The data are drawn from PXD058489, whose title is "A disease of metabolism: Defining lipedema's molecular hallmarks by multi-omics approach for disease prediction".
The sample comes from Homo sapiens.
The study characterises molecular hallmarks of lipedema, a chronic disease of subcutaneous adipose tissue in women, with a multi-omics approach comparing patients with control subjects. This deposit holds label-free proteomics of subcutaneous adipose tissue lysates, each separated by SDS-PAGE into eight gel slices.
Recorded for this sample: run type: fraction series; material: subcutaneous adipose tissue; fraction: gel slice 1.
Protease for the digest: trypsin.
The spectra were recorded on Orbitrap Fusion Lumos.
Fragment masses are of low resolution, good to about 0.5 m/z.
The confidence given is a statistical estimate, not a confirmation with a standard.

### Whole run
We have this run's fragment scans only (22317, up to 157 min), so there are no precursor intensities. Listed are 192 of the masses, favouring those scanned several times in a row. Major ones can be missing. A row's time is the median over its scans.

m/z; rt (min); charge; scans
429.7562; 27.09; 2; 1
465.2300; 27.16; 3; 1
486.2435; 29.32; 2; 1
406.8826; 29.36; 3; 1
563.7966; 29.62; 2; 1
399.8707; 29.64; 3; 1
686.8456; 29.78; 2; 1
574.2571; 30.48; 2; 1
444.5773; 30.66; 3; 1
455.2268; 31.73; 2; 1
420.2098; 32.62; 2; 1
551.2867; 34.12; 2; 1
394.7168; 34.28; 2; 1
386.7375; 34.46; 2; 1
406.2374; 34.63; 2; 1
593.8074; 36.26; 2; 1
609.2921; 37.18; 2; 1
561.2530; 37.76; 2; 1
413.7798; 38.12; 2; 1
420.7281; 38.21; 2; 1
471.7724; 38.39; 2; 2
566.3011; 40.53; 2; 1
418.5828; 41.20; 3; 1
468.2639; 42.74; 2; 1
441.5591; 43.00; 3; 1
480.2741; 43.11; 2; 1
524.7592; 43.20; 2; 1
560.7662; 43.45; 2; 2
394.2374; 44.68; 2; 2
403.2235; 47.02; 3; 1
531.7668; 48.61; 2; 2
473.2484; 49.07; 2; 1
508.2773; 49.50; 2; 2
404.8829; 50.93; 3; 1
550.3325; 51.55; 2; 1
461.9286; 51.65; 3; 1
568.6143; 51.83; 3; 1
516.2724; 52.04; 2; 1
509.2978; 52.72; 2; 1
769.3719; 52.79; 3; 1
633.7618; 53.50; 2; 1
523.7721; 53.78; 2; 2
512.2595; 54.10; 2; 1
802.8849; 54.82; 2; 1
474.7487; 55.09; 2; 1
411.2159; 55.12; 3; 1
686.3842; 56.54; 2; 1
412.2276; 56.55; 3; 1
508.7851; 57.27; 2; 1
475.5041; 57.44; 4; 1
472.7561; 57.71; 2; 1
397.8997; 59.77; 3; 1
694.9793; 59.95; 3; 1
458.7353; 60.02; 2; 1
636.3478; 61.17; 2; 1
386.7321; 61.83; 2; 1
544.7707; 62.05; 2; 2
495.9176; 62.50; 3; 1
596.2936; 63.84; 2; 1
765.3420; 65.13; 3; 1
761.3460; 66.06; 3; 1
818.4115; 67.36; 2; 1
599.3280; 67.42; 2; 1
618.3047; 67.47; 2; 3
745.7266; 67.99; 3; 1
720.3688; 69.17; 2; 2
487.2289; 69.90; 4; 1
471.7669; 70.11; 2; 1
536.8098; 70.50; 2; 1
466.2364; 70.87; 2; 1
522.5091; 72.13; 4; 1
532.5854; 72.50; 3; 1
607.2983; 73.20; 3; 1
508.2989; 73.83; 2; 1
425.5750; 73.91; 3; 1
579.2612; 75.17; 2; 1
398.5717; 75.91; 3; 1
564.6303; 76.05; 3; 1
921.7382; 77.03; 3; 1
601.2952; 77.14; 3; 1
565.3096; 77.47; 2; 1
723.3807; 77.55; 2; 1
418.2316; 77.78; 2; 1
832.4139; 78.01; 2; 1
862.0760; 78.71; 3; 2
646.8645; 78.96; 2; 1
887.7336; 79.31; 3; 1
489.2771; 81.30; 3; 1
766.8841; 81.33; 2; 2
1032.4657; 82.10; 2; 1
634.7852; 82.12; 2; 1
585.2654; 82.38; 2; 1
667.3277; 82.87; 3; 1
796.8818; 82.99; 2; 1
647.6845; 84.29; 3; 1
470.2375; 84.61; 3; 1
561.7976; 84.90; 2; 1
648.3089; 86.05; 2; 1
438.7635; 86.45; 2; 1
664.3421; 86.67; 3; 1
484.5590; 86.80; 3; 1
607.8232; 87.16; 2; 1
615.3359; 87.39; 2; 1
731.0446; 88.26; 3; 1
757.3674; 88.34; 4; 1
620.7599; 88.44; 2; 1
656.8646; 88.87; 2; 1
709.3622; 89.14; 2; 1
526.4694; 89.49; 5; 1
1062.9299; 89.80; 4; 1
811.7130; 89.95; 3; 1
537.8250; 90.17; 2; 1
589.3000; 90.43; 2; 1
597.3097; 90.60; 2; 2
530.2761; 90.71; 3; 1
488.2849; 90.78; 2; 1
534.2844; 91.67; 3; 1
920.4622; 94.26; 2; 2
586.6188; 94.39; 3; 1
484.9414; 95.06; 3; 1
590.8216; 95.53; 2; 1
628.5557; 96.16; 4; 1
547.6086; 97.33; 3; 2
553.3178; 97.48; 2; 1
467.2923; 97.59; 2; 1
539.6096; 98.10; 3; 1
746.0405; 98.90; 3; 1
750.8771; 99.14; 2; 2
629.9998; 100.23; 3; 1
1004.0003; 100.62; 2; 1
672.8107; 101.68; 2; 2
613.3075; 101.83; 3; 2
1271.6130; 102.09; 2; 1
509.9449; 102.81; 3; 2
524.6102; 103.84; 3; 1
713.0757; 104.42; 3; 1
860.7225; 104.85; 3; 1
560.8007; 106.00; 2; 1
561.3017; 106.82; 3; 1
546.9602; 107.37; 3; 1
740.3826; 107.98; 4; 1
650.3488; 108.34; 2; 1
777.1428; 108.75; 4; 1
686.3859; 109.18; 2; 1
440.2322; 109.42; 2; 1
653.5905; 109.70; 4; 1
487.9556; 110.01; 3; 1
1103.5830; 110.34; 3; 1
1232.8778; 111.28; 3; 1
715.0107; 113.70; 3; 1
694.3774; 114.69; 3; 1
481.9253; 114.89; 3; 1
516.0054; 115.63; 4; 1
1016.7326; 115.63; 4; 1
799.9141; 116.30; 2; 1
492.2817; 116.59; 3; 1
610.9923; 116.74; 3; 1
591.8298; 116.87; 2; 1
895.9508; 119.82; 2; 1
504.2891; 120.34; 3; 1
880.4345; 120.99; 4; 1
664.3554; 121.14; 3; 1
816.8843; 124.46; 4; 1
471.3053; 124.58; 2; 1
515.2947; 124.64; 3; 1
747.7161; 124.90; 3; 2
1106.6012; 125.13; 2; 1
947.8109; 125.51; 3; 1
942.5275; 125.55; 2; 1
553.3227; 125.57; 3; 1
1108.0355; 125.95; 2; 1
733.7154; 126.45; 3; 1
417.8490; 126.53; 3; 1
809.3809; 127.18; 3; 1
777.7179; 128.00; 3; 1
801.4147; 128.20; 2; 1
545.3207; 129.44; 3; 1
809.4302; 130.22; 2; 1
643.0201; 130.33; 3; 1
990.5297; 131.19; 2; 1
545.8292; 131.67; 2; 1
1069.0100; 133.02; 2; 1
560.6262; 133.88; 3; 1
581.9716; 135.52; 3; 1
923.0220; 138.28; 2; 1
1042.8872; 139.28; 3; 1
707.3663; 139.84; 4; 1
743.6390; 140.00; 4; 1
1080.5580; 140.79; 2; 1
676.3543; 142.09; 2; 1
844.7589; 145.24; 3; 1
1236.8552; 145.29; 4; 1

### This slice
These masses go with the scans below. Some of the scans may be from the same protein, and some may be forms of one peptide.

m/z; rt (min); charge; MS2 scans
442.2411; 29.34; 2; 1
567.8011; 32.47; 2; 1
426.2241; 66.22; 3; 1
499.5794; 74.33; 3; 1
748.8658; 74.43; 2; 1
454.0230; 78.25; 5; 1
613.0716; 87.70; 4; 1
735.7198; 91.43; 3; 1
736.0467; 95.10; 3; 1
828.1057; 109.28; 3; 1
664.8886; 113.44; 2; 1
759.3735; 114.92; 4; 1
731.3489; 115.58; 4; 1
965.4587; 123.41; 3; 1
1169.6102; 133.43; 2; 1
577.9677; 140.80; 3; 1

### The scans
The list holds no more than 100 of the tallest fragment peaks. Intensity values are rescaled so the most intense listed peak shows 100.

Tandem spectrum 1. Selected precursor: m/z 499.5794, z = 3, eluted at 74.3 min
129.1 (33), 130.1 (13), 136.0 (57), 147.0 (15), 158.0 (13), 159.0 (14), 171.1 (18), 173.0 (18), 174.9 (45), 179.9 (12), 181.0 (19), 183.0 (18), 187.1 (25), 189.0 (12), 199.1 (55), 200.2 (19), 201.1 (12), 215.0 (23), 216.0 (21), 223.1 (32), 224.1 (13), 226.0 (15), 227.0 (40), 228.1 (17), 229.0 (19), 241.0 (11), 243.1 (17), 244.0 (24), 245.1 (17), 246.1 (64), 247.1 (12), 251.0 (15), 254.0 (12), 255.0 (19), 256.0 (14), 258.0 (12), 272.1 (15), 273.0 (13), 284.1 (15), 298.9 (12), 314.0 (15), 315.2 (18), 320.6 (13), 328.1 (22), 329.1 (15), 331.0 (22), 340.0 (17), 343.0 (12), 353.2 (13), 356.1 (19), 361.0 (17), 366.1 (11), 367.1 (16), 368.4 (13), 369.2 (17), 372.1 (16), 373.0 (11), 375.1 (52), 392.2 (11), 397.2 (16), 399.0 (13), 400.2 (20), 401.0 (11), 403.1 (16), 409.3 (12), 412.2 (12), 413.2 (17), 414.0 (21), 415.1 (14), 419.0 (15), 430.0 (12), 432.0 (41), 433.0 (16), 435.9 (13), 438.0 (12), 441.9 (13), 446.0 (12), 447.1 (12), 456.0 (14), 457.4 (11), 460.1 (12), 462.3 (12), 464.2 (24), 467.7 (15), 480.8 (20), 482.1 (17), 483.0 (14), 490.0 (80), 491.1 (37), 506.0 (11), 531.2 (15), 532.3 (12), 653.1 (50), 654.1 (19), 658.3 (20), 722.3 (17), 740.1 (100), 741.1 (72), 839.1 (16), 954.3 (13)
Best match: LLTSQDVSYDEAR
P(correct): 99%
Protein: Spectrin beta chain, erythrocytic (SPTB, P11277)
Identified fragments:
- 136.0: immonium Y
- 174.9: y1
- 199.1: a2
- 227.0: b2
- 246.1: y2
- 328.1: b3
- 375.1: y3
- 490.0: y4
- 653.1: y5
- 654.1: y5 isotope
- 658.3: b6
- 740.1: y6
- 839.1: y7
- 954.3: y8

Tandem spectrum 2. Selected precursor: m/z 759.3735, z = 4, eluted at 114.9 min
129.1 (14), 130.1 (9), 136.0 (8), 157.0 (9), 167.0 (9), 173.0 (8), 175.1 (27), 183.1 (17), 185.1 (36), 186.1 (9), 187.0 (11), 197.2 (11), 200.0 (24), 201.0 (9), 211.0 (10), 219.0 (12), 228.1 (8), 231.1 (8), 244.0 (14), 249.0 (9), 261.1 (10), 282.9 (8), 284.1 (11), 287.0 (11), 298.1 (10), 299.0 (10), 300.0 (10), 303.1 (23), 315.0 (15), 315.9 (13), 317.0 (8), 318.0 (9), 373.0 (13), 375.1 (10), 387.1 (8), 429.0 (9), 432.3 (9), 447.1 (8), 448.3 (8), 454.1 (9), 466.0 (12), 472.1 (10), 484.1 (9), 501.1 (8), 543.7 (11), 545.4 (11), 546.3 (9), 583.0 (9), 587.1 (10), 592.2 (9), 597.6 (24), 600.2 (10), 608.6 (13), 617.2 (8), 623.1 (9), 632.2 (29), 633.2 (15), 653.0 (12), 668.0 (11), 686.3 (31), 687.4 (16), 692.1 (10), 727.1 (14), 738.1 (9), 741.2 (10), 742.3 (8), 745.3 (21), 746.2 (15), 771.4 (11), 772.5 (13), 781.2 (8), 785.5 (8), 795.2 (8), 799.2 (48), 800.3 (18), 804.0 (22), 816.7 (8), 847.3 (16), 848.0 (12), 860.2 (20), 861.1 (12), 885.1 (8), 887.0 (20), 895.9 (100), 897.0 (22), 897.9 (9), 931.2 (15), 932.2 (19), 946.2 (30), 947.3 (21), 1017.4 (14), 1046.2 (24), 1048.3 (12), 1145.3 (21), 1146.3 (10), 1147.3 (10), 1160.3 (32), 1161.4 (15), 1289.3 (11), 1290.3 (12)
Best match: KEELGELFAQVPSMGEEGGDADLSIEKR
P(correct): 99%
Protein: Spectrin beta chain, erythrocytic (SPTB, P11277)
Identified fragments:
- 185.1: b3-18^2+
- 303.1: y2
- 632.2: y5
- 633.2: y5 isotope
- 686.3: b6
- 687.4: b6 isotope
- 738.1: y14^2+
- 745.3: y6
- 781.2: b7-18
- 799.2: b7
- 800.3: b7 isotope
- 847.3: y16^2+
- 860.2: y7
- 861.1: y7 isotope
- 895.9: y17^2+
- 931.2: y8
- 946.2: b8
- 947.3: b8 isotope
- 1017.4: b9
- 1046.2: y9
- 1145.3: b10 or b22^2+
- 1160.3: y11
- 1161.4: y11 isotope
- 1289.3: y12

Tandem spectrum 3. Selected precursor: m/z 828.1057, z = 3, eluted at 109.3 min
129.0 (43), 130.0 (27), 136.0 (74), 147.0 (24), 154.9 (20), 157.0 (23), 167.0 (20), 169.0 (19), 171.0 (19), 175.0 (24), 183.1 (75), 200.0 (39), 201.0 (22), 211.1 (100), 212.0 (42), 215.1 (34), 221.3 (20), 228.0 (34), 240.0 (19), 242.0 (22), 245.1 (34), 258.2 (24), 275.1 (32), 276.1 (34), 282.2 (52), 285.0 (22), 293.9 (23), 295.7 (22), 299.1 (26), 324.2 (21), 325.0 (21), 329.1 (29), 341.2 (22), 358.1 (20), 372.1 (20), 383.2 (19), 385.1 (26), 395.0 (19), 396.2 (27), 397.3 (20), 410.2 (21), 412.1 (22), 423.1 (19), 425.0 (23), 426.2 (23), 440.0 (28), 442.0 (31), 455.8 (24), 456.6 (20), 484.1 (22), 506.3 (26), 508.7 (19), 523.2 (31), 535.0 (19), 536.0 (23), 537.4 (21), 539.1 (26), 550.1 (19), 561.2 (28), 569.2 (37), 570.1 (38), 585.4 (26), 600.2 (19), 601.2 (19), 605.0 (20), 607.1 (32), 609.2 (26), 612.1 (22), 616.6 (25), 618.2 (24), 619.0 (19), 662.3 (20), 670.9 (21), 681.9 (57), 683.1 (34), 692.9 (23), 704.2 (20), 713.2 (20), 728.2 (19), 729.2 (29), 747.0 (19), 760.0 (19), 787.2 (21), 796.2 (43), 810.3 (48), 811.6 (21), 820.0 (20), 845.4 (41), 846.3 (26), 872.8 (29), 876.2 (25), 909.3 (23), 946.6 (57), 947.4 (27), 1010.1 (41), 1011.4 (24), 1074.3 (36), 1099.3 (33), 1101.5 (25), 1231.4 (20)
Best match: LPLAQSADYGTNLQTVQLFM[Oxidation]KK
P(correct): 99%
Protein: Spectrin beta chain, erythrocytic (SPTB, P11277)
Identified fragments:
- 129.0: y1-18
- 136.0: immonium Y
- 147.0: y1
- 183.1: a2
- 275.1: y2
- 285.0: y4^2+
- 395.0: b4
- 523.2: b5
- 569.2: y4
- 607.1: b12-18^2+
- 787.2: b15^2+
- 796.2: b8
- 810.3: y6
- 909.3: y7
- 1231.4: b12

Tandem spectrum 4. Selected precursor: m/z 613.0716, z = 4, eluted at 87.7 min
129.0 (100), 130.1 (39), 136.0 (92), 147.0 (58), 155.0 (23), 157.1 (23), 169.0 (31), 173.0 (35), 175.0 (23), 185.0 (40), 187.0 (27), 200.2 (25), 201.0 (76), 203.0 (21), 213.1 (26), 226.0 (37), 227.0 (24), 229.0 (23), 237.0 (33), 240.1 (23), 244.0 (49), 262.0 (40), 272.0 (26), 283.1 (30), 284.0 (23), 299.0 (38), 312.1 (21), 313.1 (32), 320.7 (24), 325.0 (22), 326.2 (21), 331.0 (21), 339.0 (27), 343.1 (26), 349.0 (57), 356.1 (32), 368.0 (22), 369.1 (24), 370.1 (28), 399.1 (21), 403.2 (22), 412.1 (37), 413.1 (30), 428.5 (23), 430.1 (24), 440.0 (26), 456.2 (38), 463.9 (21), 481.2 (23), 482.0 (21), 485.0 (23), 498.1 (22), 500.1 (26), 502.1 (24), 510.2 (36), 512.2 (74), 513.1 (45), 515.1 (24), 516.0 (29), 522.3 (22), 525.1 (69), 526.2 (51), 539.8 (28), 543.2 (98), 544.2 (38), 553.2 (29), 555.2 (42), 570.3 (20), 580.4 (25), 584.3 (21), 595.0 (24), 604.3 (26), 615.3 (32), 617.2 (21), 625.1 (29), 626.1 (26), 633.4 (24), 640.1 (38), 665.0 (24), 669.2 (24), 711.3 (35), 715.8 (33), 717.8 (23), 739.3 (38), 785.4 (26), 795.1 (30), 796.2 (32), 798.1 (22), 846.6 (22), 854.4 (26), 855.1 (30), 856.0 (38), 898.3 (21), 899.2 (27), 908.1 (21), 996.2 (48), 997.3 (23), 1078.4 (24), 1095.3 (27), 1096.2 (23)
Best match: DKVLSPVDSGNKLVAEGNLYSDK isolated at M+1
P(correct): 95%
Protein: Spectrin beta chain, erythrocytic (SPTB, P11277)
Identified fragments:
- 129.0: y1-18
- 136.0: immonium Y
- 147.0: y1
- 175.0: y3^2+
- 226.0: b2-18
- 244.0: b2
- 262.0: y2
- 272.0: b5^2+
- 313.1: y5^2+
- 320.7: b6^2+
- 343.1: b3
- 349.0: y3
- 370.1: b7^2+ or y6^2+
- 456.2: b4
- 512.2: y4
- 525.1: b5-18
- 543.2: b5
- 544.2: b5 isotope
- 625.1: y5
- 739.3: b7 or y6
- 796.2: y7
- 854.4: b8
- 1078.4: y10-17
- 1095.3: y10
- 1096.2: y10 isotope

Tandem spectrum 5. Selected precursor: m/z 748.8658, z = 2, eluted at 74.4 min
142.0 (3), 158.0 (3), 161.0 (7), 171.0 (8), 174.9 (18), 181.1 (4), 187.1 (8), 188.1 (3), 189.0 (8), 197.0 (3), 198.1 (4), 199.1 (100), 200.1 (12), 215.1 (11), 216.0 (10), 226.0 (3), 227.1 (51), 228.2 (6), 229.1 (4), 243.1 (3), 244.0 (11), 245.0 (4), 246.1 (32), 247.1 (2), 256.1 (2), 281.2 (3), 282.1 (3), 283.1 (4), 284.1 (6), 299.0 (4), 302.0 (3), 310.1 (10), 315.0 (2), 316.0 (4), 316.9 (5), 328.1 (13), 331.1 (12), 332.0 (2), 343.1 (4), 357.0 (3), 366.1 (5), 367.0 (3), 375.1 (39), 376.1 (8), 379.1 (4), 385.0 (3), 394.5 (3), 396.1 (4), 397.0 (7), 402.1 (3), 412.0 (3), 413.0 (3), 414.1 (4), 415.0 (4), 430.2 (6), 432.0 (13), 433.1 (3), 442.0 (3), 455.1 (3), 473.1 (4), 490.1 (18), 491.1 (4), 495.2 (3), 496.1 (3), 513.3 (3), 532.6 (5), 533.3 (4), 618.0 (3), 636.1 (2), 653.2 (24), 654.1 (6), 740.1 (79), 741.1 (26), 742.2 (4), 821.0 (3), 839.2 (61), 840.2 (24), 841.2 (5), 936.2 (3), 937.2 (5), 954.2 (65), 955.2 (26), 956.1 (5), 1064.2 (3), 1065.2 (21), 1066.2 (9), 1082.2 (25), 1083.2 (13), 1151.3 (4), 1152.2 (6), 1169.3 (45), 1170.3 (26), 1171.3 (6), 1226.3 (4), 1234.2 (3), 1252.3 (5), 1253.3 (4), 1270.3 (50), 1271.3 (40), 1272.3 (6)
Same neutral mass as scan 1, at another charge and at about the same time. Recurring here: that scan's y1, y2, y3, y4, y5, y6, y7 and y8.
Best match: LLTSQDVSYDEAR
P(correct): 99%
Protein: Spectrin beta chain, erythrocytic (SPTB, P11277)
Identified fragments:
- 174.9: y1
- 199.1: a2
- 227.1: b2
- 246.1: y2
- 310.1: b3-18
- 328.1: b3
- 357.0: y3-18
- 375.1: y3
- 376.1: y3 isotope
- 397.0: b4-18
- 473.1: y4-17
- 490.1: y4
- 491.1: y4 isotope
- 636.1: y5-17
- 653.2: y5
- 654.1: y5 isotope
- 740.1: y6
- 741.1: y6 isotope
- 839.2: y7
- 840.2: y7 isotope
- 936.2: y8-18
- 937.2: y8-17
- 954.2: y8
- 955.2: y8 isotope
- 1082.2: y9
- 1083.2: y9 isotope
- 1151.3: y10-18
- 1169.3: y10
- 1170.3: y10 isotope
- 1252.3: y11-18
- 1270.3: y11
- 1271.3: y11 isotope

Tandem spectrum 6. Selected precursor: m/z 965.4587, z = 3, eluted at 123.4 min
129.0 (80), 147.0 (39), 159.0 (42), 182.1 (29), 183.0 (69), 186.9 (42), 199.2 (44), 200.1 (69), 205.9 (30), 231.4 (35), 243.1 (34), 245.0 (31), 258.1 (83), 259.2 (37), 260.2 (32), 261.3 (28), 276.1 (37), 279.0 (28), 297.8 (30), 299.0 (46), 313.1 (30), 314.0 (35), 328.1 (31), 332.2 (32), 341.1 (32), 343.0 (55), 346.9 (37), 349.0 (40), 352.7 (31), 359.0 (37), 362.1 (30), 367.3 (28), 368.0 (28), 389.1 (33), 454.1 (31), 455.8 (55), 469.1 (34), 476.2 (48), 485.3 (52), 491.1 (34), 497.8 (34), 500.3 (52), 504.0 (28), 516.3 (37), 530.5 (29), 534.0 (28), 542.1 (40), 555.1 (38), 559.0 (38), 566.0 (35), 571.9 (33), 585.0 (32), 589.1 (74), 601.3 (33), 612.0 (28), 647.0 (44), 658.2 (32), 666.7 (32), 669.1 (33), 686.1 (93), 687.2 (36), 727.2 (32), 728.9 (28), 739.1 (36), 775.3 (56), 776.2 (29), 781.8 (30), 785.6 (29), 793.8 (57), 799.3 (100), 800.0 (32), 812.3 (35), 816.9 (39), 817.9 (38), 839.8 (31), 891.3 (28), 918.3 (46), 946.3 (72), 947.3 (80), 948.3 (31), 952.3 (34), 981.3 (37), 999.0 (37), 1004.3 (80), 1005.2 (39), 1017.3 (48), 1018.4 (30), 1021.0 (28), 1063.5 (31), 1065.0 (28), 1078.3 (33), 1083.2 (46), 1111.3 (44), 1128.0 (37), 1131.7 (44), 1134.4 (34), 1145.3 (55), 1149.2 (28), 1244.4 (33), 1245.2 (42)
Against scan 2, the neutral mass is about 140.11 Da lighter. Recurring here: that scan's b6, b7, b8 and b9.
Best match: KEELGELFAQVPSM[Oxidation]GEEGGDADLSIEK
P(correct): 99%
Protein: Spectrin beta chain, erythrocytic (SPTB, P11277)
Identified fragments:
- 147.0: y1
- 258.1: b2
- 276.1: y2
- 279.0: b5^2+
- 359.0: a3
- 389.1: y3
- 476.2: y4
- 589.1: y5
- 686.1: b6
- 687.2: b6 isotope
- 775.3: y7
- 776.2: y7 isotope
- 799.3: b7
- 816.9: b15^2+
- 946.3: b8
- 947.3: y9
- 948.3: y9 isotope
- 1004.3: y10
- 1005.2: y10 isotope
- 1017.3: b9
- 1018.4: b9 isotope
- 1145.3: b10

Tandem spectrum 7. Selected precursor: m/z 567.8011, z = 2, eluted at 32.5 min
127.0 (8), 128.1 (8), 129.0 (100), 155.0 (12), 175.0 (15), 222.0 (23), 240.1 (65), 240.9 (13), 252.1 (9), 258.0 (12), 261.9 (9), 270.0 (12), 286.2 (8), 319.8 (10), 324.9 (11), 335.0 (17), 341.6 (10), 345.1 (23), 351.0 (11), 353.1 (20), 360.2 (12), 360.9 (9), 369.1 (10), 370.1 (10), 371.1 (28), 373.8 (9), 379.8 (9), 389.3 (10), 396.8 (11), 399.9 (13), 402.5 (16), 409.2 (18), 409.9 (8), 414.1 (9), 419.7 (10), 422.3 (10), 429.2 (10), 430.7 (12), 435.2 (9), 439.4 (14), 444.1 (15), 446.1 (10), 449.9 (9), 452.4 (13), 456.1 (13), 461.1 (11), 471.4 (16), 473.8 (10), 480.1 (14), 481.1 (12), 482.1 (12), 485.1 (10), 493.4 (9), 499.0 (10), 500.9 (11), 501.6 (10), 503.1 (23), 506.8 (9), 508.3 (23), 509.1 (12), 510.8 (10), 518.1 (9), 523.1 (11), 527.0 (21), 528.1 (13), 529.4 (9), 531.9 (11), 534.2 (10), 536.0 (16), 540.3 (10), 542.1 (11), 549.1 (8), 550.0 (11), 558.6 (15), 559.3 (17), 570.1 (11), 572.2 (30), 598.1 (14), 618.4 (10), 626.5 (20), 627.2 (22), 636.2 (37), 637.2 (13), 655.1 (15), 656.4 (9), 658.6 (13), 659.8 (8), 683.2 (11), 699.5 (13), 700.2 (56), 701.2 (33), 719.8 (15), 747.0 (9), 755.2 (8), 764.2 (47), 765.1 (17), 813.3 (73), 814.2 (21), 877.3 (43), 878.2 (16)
Best match: EKLQQVM[Oxidation]SR
P(correct): 99%
Protein: Spectrin beta chain, erythrocytic (SPTB, P11277)
Identified fragments:
- 175.0: y1
- 240.1: b2-18
- 258.0: b2
- 261.9: y2
- 353.1: b3-18
- 371.1: b3
- 409.2: y3
- 508.3: y4
- 558.6: precursor-18^2+
- 627.2: b5
- 636.2: y5
- 637.2: y5 isotope
- 764.2: y6
- 765.1: y6 isotope
- 877.3: y7
- 878.2: y7 isotope

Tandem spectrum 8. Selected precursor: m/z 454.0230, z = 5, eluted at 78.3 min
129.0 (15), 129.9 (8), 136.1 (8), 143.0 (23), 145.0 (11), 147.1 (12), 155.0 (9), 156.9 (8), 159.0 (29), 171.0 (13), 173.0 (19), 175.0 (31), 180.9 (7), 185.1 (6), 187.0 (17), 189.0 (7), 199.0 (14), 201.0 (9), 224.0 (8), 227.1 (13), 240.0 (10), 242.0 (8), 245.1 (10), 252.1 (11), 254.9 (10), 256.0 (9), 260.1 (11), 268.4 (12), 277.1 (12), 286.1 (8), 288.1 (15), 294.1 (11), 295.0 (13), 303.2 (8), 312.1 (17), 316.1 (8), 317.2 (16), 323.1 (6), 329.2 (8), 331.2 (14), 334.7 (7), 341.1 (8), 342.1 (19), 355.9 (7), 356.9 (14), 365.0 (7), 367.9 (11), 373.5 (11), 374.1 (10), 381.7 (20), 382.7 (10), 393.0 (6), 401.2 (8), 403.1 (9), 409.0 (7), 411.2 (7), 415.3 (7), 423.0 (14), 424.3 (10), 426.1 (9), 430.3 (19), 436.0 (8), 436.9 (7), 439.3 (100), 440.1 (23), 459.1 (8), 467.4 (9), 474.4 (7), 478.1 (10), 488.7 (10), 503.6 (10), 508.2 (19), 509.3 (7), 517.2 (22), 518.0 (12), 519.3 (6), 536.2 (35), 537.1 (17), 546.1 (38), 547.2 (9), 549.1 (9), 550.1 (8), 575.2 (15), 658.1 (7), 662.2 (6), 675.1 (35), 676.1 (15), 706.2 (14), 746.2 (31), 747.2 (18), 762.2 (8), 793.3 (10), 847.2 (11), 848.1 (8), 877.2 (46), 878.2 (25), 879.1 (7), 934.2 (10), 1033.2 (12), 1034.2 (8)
Best match: HRELPEDVGLDASTAESFHR
P(correct): 99%
Protein: Spectrin beta chain, erythrocytic (SPTB, P11277)
Identified fragments:
- 175.0: y1
- 294.1: b2 or y2-18
- 295.0: y2-17
- 312.1: y2
- 317.2: b5^2+
- 381.7: b6^2+
- 423.0: b3
- 439.3: b7^2+
- 459.1: y3
- 488.7: b8^2+
- 517.2: b9^2+
- 536.2: b4
- 537.1: b4 isotope
- 546.1: y4
- 547.2: y4 isotope
- 675.1: y5
- 676.1: y5 isotope
- 746.2: y6
- 747.2: y6 isotope
- 762.2: b6
- 847.2: y7
- 877.2: b7
- 878.2: b7 isotope
- 934.2: y8
- 1033.2: b9
- 1034.2: b9 isotope

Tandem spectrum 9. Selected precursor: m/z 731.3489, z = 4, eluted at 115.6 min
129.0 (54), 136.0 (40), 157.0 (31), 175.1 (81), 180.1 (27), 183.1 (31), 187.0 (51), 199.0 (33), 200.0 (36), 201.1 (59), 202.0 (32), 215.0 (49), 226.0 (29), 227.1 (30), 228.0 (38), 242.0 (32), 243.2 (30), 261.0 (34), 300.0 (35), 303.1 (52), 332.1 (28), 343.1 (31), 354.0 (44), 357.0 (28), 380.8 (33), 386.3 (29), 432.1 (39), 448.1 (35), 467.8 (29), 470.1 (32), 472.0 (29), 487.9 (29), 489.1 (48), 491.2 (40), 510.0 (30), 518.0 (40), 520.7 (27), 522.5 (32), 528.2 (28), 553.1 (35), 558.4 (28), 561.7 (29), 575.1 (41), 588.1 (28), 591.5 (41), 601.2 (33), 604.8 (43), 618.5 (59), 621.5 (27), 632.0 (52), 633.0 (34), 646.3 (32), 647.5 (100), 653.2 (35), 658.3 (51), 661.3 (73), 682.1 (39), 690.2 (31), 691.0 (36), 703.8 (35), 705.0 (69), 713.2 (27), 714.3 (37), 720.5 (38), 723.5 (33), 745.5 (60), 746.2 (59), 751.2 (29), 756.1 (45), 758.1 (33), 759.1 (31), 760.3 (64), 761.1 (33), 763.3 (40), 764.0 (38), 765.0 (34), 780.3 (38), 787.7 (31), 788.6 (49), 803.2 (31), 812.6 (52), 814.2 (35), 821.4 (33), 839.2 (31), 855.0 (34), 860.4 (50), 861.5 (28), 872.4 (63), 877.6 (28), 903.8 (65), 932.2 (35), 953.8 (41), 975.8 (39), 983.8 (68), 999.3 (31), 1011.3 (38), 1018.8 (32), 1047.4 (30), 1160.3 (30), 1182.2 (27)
Against scan 2, the neutral mass is about 112.10 Da lighter. Recurring here: that scan's y2, y6 and y7.
Best match: EELGELFAQVPSM[Oxidation]GEEGGDADLSIEKR
P(correct): 99%
Protein: Spectrin beta chain, erythrocytic (SPTB, P11277)
Identified fragments:
- 175.1: y1
- 303.1: y2
- 432.1: y3
- 528.2: y4-17
- 558.4: b5
- 745.5: y6
- 860.4: y7
- 861.5: y7 isotope
- 903.8: y17^2+

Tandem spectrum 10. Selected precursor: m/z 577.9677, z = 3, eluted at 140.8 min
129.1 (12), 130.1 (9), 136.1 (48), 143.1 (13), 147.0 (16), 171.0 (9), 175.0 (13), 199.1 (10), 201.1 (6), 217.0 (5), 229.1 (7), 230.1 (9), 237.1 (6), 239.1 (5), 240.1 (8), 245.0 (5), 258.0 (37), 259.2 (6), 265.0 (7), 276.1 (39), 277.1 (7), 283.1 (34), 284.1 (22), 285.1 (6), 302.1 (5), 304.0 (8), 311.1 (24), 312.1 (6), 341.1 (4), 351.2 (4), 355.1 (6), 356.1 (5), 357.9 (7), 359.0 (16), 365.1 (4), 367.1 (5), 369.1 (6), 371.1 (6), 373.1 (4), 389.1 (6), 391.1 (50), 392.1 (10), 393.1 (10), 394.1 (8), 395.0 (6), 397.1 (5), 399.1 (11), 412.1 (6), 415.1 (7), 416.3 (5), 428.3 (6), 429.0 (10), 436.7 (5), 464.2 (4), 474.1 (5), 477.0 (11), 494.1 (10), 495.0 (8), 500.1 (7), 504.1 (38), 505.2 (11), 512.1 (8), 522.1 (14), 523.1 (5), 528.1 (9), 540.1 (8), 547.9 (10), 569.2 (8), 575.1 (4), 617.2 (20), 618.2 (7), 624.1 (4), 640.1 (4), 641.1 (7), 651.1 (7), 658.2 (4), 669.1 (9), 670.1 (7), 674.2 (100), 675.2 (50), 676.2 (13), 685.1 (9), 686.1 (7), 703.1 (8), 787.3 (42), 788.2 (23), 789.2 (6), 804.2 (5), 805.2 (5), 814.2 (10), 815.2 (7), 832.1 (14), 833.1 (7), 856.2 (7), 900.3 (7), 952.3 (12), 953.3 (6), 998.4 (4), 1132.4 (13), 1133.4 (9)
Best match: YFYTGAEILGLIDEK
P(correct): 99%
Protein: Spectrin beta chain, erythrocytic (SPTB, P11277)
Identified fragments:
- 129.1: y1-18
- 136.1: immonium Y
- 147.0: y1
- 258.0: y2-18
- 276.1: y2
- 283.1: a2
- 311.1: b2
- 373.1: y3-18
- 391.1: y3
- 392.1: y3 isotope
- 474.1: b3
- 504.1: y4
- 505.2: y4 isotope
- 575.1: b4
- 617.2: y5
- 618.2: y5 isotope
- 674.2: y6
- 675.2: y6 isotope
- 685.1: b6-18
- 703.1: b6
- 787.3: y7
- 788.2: y7 isotope
- 814.2: b7-18
- 900.3: y8

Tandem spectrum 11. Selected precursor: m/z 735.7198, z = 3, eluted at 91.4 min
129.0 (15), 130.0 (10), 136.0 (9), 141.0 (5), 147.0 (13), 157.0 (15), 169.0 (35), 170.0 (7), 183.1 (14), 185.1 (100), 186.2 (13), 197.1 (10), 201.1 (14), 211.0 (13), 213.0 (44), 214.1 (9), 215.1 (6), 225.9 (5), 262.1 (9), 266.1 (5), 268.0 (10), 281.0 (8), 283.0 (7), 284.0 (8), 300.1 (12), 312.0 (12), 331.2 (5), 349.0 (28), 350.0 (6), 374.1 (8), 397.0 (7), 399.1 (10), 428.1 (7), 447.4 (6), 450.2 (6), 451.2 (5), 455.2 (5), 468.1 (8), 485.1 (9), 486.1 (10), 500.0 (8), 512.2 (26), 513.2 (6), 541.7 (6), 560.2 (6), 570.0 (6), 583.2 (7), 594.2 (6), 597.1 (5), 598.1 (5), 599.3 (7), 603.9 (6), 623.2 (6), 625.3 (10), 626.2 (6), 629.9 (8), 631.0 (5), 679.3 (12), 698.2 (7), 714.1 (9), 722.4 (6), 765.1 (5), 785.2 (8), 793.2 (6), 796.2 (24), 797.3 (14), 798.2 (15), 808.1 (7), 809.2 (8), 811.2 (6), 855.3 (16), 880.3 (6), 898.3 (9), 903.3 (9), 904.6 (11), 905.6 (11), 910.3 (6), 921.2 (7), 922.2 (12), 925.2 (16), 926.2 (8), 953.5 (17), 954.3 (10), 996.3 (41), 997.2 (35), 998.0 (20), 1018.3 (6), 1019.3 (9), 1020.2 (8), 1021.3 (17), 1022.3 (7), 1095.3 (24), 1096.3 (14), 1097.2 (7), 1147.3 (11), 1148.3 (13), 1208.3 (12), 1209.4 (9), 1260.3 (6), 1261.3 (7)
Best match: VLSPVDSGNKLVAEGNLYSDK
P(correct): 99%
Protein: Spectrin beta chain, erythrocytic (SPTB, P11277)
Identified fragments:
- 129.0: y1-18
- 136.0: immonium Y
- 147.0: y1
- 185.1: a2
- 213.0: b2
- 300.1: b3
- 349.0: y3
- 350.0: y3 isotope
- 397.0: b4
- 512.2: y4
- 513.2: y4 isotope
- 583.2: a6
- 625.3: y5
- 698.2: b7
- 796.2: y7
- 797.3: y7 isotope
- 798.2: y15^2+
- 855.3: y16^2+
- 925.2: y8
- 926.2: y8 isotope
- 953.5: y18^2+
- 996.3: y9
- 1095.3: y10
- 1096.3: y10 isotope

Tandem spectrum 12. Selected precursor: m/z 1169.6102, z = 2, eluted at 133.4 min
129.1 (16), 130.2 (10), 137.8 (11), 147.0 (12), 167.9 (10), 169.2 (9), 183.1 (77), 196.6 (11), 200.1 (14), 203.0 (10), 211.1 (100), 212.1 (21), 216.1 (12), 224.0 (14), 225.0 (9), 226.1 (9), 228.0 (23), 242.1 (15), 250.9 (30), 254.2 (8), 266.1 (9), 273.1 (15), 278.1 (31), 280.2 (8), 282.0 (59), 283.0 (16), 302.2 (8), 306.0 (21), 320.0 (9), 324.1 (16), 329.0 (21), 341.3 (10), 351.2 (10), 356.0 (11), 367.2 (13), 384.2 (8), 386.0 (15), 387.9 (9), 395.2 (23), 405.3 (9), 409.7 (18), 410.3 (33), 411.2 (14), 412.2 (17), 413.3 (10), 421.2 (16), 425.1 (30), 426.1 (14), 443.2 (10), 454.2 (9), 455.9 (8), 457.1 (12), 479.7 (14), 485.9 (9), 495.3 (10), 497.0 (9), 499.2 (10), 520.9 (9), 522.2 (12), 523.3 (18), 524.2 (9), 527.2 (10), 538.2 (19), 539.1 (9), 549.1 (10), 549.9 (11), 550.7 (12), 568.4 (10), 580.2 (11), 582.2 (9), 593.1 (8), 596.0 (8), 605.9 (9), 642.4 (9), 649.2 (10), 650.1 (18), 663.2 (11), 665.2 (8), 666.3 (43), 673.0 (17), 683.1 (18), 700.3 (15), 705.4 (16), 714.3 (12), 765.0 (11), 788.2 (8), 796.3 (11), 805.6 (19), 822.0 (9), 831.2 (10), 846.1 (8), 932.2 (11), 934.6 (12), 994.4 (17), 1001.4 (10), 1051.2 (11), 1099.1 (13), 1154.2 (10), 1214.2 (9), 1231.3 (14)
Against scan 3, this peptide measures about 144.09 Da lighter. Shared peaks include scan 3's b4, b5, b8 and y1. Moved by the same mass: that scan's y4 to 425.1 (y3 here), y6 to 666.3 (y5 here).
Best match: LPLAQSADYGTNLQTVQLFMK
P(correct): 99%
Protein: Spectrin beta chain, erythrocytic (SPTB, P11277)
Identified fragments:
- 129.1: y1-18
- 147.0: y1
- 183.1: a2
- 211.1: b2
- 278.1: y2
- 324.1: b3
- 367.2: a4
- 395.2: b4
- 425.1: y3
- 495.3: a5
- 523.3: b5
- 538.2: y4
- 582.2: a6
- 663.2: b7-18
- 666.3: y5
- 796.3: b8
- 994.4: y8

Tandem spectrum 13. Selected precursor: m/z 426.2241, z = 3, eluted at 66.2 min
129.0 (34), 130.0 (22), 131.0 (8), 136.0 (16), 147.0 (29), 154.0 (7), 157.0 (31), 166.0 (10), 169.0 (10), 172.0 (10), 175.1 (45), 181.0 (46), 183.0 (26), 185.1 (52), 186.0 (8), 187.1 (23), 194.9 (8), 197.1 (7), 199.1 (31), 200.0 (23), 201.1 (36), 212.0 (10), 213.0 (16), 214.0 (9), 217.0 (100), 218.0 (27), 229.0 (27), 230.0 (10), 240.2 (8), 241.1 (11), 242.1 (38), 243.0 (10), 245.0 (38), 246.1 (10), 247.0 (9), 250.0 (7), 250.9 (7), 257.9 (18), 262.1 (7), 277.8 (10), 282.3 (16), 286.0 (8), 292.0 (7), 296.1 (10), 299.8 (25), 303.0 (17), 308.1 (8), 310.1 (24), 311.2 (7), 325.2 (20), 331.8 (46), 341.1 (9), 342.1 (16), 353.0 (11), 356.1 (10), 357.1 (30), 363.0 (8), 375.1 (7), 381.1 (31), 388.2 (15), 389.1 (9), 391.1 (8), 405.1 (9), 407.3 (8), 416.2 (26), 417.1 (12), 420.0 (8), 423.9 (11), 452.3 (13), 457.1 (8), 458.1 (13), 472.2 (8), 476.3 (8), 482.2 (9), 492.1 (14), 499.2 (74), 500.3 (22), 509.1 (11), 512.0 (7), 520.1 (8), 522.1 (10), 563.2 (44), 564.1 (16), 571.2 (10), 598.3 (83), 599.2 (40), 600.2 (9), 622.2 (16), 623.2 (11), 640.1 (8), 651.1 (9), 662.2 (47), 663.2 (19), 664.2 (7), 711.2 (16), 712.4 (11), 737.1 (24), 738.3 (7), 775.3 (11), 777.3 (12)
Best match: DEEGAIVM[Oxidation]LKR
P(correct): 99%
Protein: Spectrin beta chain, erythrocytic (SPTB, P11277)
Identified fragments:
- 157.0: y1-18
- 175.1: y1
- 217.0: a2
- 245.0: b2
- 303.0: y2
- 308.1: b6^2+
- 331.8: y5^2+
- 388.2: y6^2+
- 416.2: y3
- 423.9: y7^2+
- 452.3: y8^2+
- 563.2: y4
- 564.1: y4 isotope
- 662.2: y5
- 663.2: y5 isotope
- 775.3: y6

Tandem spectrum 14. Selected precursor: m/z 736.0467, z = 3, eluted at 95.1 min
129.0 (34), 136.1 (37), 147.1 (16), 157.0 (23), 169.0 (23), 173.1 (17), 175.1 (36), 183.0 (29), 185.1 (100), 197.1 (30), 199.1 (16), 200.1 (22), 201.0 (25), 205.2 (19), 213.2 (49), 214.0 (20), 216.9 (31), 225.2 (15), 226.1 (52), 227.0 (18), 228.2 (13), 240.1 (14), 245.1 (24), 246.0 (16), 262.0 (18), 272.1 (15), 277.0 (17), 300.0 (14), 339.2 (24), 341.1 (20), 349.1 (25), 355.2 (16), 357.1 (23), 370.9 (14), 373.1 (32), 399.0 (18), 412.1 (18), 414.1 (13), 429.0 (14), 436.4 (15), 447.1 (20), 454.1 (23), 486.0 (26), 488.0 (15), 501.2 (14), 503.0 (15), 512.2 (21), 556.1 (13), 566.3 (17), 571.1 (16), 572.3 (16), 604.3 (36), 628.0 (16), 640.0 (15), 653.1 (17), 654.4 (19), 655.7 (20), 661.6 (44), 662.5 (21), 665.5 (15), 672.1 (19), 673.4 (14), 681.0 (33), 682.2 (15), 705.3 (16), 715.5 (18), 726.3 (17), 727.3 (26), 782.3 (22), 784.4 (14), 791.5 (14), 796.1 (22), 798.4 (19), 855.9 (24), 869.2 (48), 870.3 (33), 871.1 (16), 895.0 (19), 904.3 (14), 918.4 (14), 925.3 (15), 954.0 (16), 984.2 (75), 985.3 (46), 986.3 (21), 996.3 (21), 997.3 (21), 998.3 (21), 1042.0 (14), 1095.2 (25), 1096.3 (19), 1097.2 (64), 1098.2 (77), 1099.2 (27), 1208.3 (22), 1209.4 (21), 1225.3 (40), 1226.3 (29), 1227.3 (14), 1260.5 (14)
Against scan 11, the neutral mass is about 0.98 Da heavier. Recurring here: scan 11's b2, y1, y3, y4, y8, y9 and y15^2+.
Best match: VLSPVDSGN[Deamidated]KLVAEGNLYSDK
P(correct): 90%
Protein: Spectrin beta chain, erythrocytic (SPTB, P11277)
Identified fragments:
- 129.0: y1-18
- 136.1: immonium Y
- 147.1: y1
- 175.1: y3^2+
- 185.1: a2
- 213.2: b2
- 245.1: y2-17
- 262.0: y2
- 349.1: y3
- 512.2: y4
- 604.3: y17^3+
- 791.5: b16^2+
- 798.4: y15^2+
- 855.9: y16^2+
- 925.3: y8
- 954.0: y18^2+
- 996.3: y9

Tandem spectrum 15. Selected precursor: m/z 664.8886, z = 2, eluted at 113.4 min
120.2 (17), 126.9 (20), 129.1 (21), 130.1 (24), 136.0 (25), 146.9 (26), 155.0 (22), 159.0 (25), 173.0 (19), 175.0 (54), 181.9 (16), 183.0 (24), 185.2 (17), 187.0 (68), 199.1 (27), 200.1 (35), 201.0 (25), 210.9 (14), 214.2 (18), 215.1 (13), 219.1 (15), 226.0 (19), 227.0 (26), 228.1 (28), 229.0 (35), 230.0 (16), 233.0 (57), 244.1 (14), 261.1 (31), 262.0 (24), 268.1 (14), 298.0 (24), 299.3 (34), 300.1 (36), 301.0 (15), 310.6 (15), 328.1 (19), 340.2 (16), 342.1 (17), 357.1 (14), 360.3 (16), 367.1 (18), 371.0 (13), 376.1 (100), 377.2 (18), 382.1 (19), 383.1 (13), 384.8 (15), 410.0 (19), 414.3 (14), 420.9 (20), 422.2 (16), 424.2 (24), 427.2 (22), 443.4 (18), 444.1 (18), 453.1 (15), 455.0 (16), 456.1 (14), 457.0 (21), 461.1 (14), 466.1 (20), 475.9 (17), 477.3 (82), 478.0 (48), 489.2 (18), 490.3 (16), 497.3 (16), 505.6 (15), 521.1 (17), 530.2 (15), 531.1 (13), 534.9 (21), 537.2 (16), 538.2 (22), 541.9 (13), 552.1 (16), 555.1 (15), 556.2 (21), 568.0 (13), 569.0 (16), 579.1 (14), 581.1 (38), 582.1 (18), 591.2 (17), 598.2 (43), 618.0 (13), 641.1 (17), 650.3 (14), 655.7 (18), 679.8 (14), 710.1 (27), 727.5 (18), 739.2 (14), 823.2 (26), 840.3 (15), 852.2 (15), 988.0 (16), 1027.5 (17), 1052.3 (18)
Best match: FLDLLEPLGRR
P(correct): 99%
Protein: Spectrin beta chain, erythrocytic (SPTB, P11277)
Identified fragments:
- 175.0: y1
- 233.0: a2
- 261.1: b2
- 300.1: y5^2+
- 376.1: b3
- 377.2: b3 isotope
- 461.1: a4
- 477.3: y8^2+
- 489.2: b4
- 534.9: y9^2+
- 598.2: y5
- 727.5: y6
- 840.3: y7

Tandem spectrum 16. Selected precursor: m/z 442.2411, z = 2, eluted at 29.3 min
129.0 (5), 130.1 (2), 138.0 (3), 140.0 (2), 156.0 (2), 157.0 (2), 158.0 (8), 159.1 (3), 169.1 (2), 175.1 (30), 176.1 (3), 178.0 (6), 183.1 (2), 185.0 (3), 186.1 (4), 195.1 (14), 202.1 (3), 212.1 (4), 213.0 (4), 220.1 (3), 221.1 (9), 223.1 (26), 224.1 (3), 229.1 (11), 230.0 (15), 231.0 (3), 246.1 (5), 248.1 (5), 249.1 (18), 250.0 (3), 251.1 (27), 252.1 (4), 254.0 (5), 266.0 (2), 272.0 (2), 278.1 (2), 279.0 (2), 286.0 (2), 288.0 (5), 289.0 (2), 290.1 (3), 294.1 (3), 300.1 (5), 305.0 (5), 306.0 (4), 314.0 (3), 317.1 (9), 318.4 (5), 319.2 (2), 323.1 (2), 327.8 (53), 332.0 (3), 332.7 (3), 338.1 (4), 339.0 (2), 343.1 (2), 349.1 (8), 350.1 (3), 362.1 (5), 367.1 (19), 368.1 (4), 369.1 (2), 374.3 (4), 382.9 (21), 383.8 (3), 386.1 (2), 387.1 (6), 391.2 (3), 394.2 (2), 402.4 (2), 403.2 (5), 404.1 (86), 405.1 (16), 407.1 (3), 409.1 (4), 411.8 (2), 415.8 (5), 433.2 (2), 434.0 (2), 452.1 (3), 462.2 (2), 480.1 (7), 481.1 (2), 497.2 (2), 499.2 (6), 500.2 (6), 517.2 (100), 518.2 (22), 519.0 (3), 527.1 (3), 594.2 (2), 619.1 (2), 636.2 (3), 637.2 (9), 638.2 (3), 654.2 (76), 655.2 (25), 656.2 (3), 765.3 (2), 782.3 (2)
Best match: TQHLSAAR
P(correct): 99%
Protein: Spectrin beta chain, erythrocytic (SPTB, P11277)
Identified fragments:
- 158.0: y1-17
- 175.1: y1
- 202.1: a2
- 212.1: b2-18
- 229.1: y2-17
- 230.0: b2
- 246.1: y2
- 300.1: y3-17
- 317.1: y3
- 327.8: y6^2+
- 349.1: b3-18
- 367.1: b3
- 368.1: b3 isotope
- 382.9: y7-18^2+
- 386.1: y4-18
- 387.1: y4-17
- 404.1: y4
- 405.1: y4 isotope
- 462.2: b4-18
- 480.1: b4
- 481.1: b4 isotope
- 499.2: y5-18
- 500.2: y5-17
- 517.2: y5
- 518.2: y5 isotope
- 637.2: y6-17
- 654.2: y6
- 655.2: y6 isotope
- 765.3: y7-17

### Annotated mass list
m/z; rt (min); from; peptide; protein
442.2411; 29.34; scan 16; TQHLSAAR; SPTB
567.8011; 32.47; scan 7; EKLQQVM[Oxidation]SR; SPTB
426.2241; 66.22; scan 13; DEEGAIVM[Oxidation]LKR; SPTB
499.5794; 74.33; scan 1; LLTSQDVSYDEAR; SPTB
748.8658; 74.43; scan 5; LLTSQDVSYDEAR; SPTB
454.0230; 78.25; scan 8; HRELPEDVGLDASTAESFHR; SPTB
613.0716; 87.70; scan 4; DKVLSPVDSGNKLVAEGNLYSDK isolated at M+1; SPTB
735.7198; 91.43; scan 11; VLSPVDSGNKLVAEGNLYSDK; SPTB
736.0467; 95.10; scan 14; VLSPVDSGN[Deamidated]KLVAEGNLYSDK; SPTB
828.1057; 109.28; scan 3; LPLAQSADYGTNLQTVQLFM[Oxidation]KK; SPTB
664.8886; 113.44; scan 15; FLDLLEPLGRR; SPTB
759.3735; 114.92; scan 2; KEELGELFAQVPSMGEEGGDADLSIEKR; SPTB
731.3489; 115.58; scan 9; EELGELFAQVPSM[Oxidation]GEEGGDADLSIEKR; SPTB
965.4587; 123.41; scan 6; KEELGELFAQVPSM[Oxidation]GEEGGDADLSIEK; SPTB
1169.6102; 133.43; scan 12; LPLAQSADYGTNLQTVQLFMK; SPTB
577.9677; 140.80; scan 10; YFYTGAEILGLIDEK; SPTB

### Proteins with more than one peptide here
- Scans 1, 2, 3, 4, 5, 6, 7, 8, 9, 10, 11, 12, 13, 14, 15 and 16: 14 peptides of Spectrin beta chain, erythrocytic (SPTB, P11277). These scans cover residues 1222-1244, 1294-1306, 1372-1379, 1432-1470, 1498-1519, 1615-1625, 1802-1836 and 1982-1990 of its 2137 residues.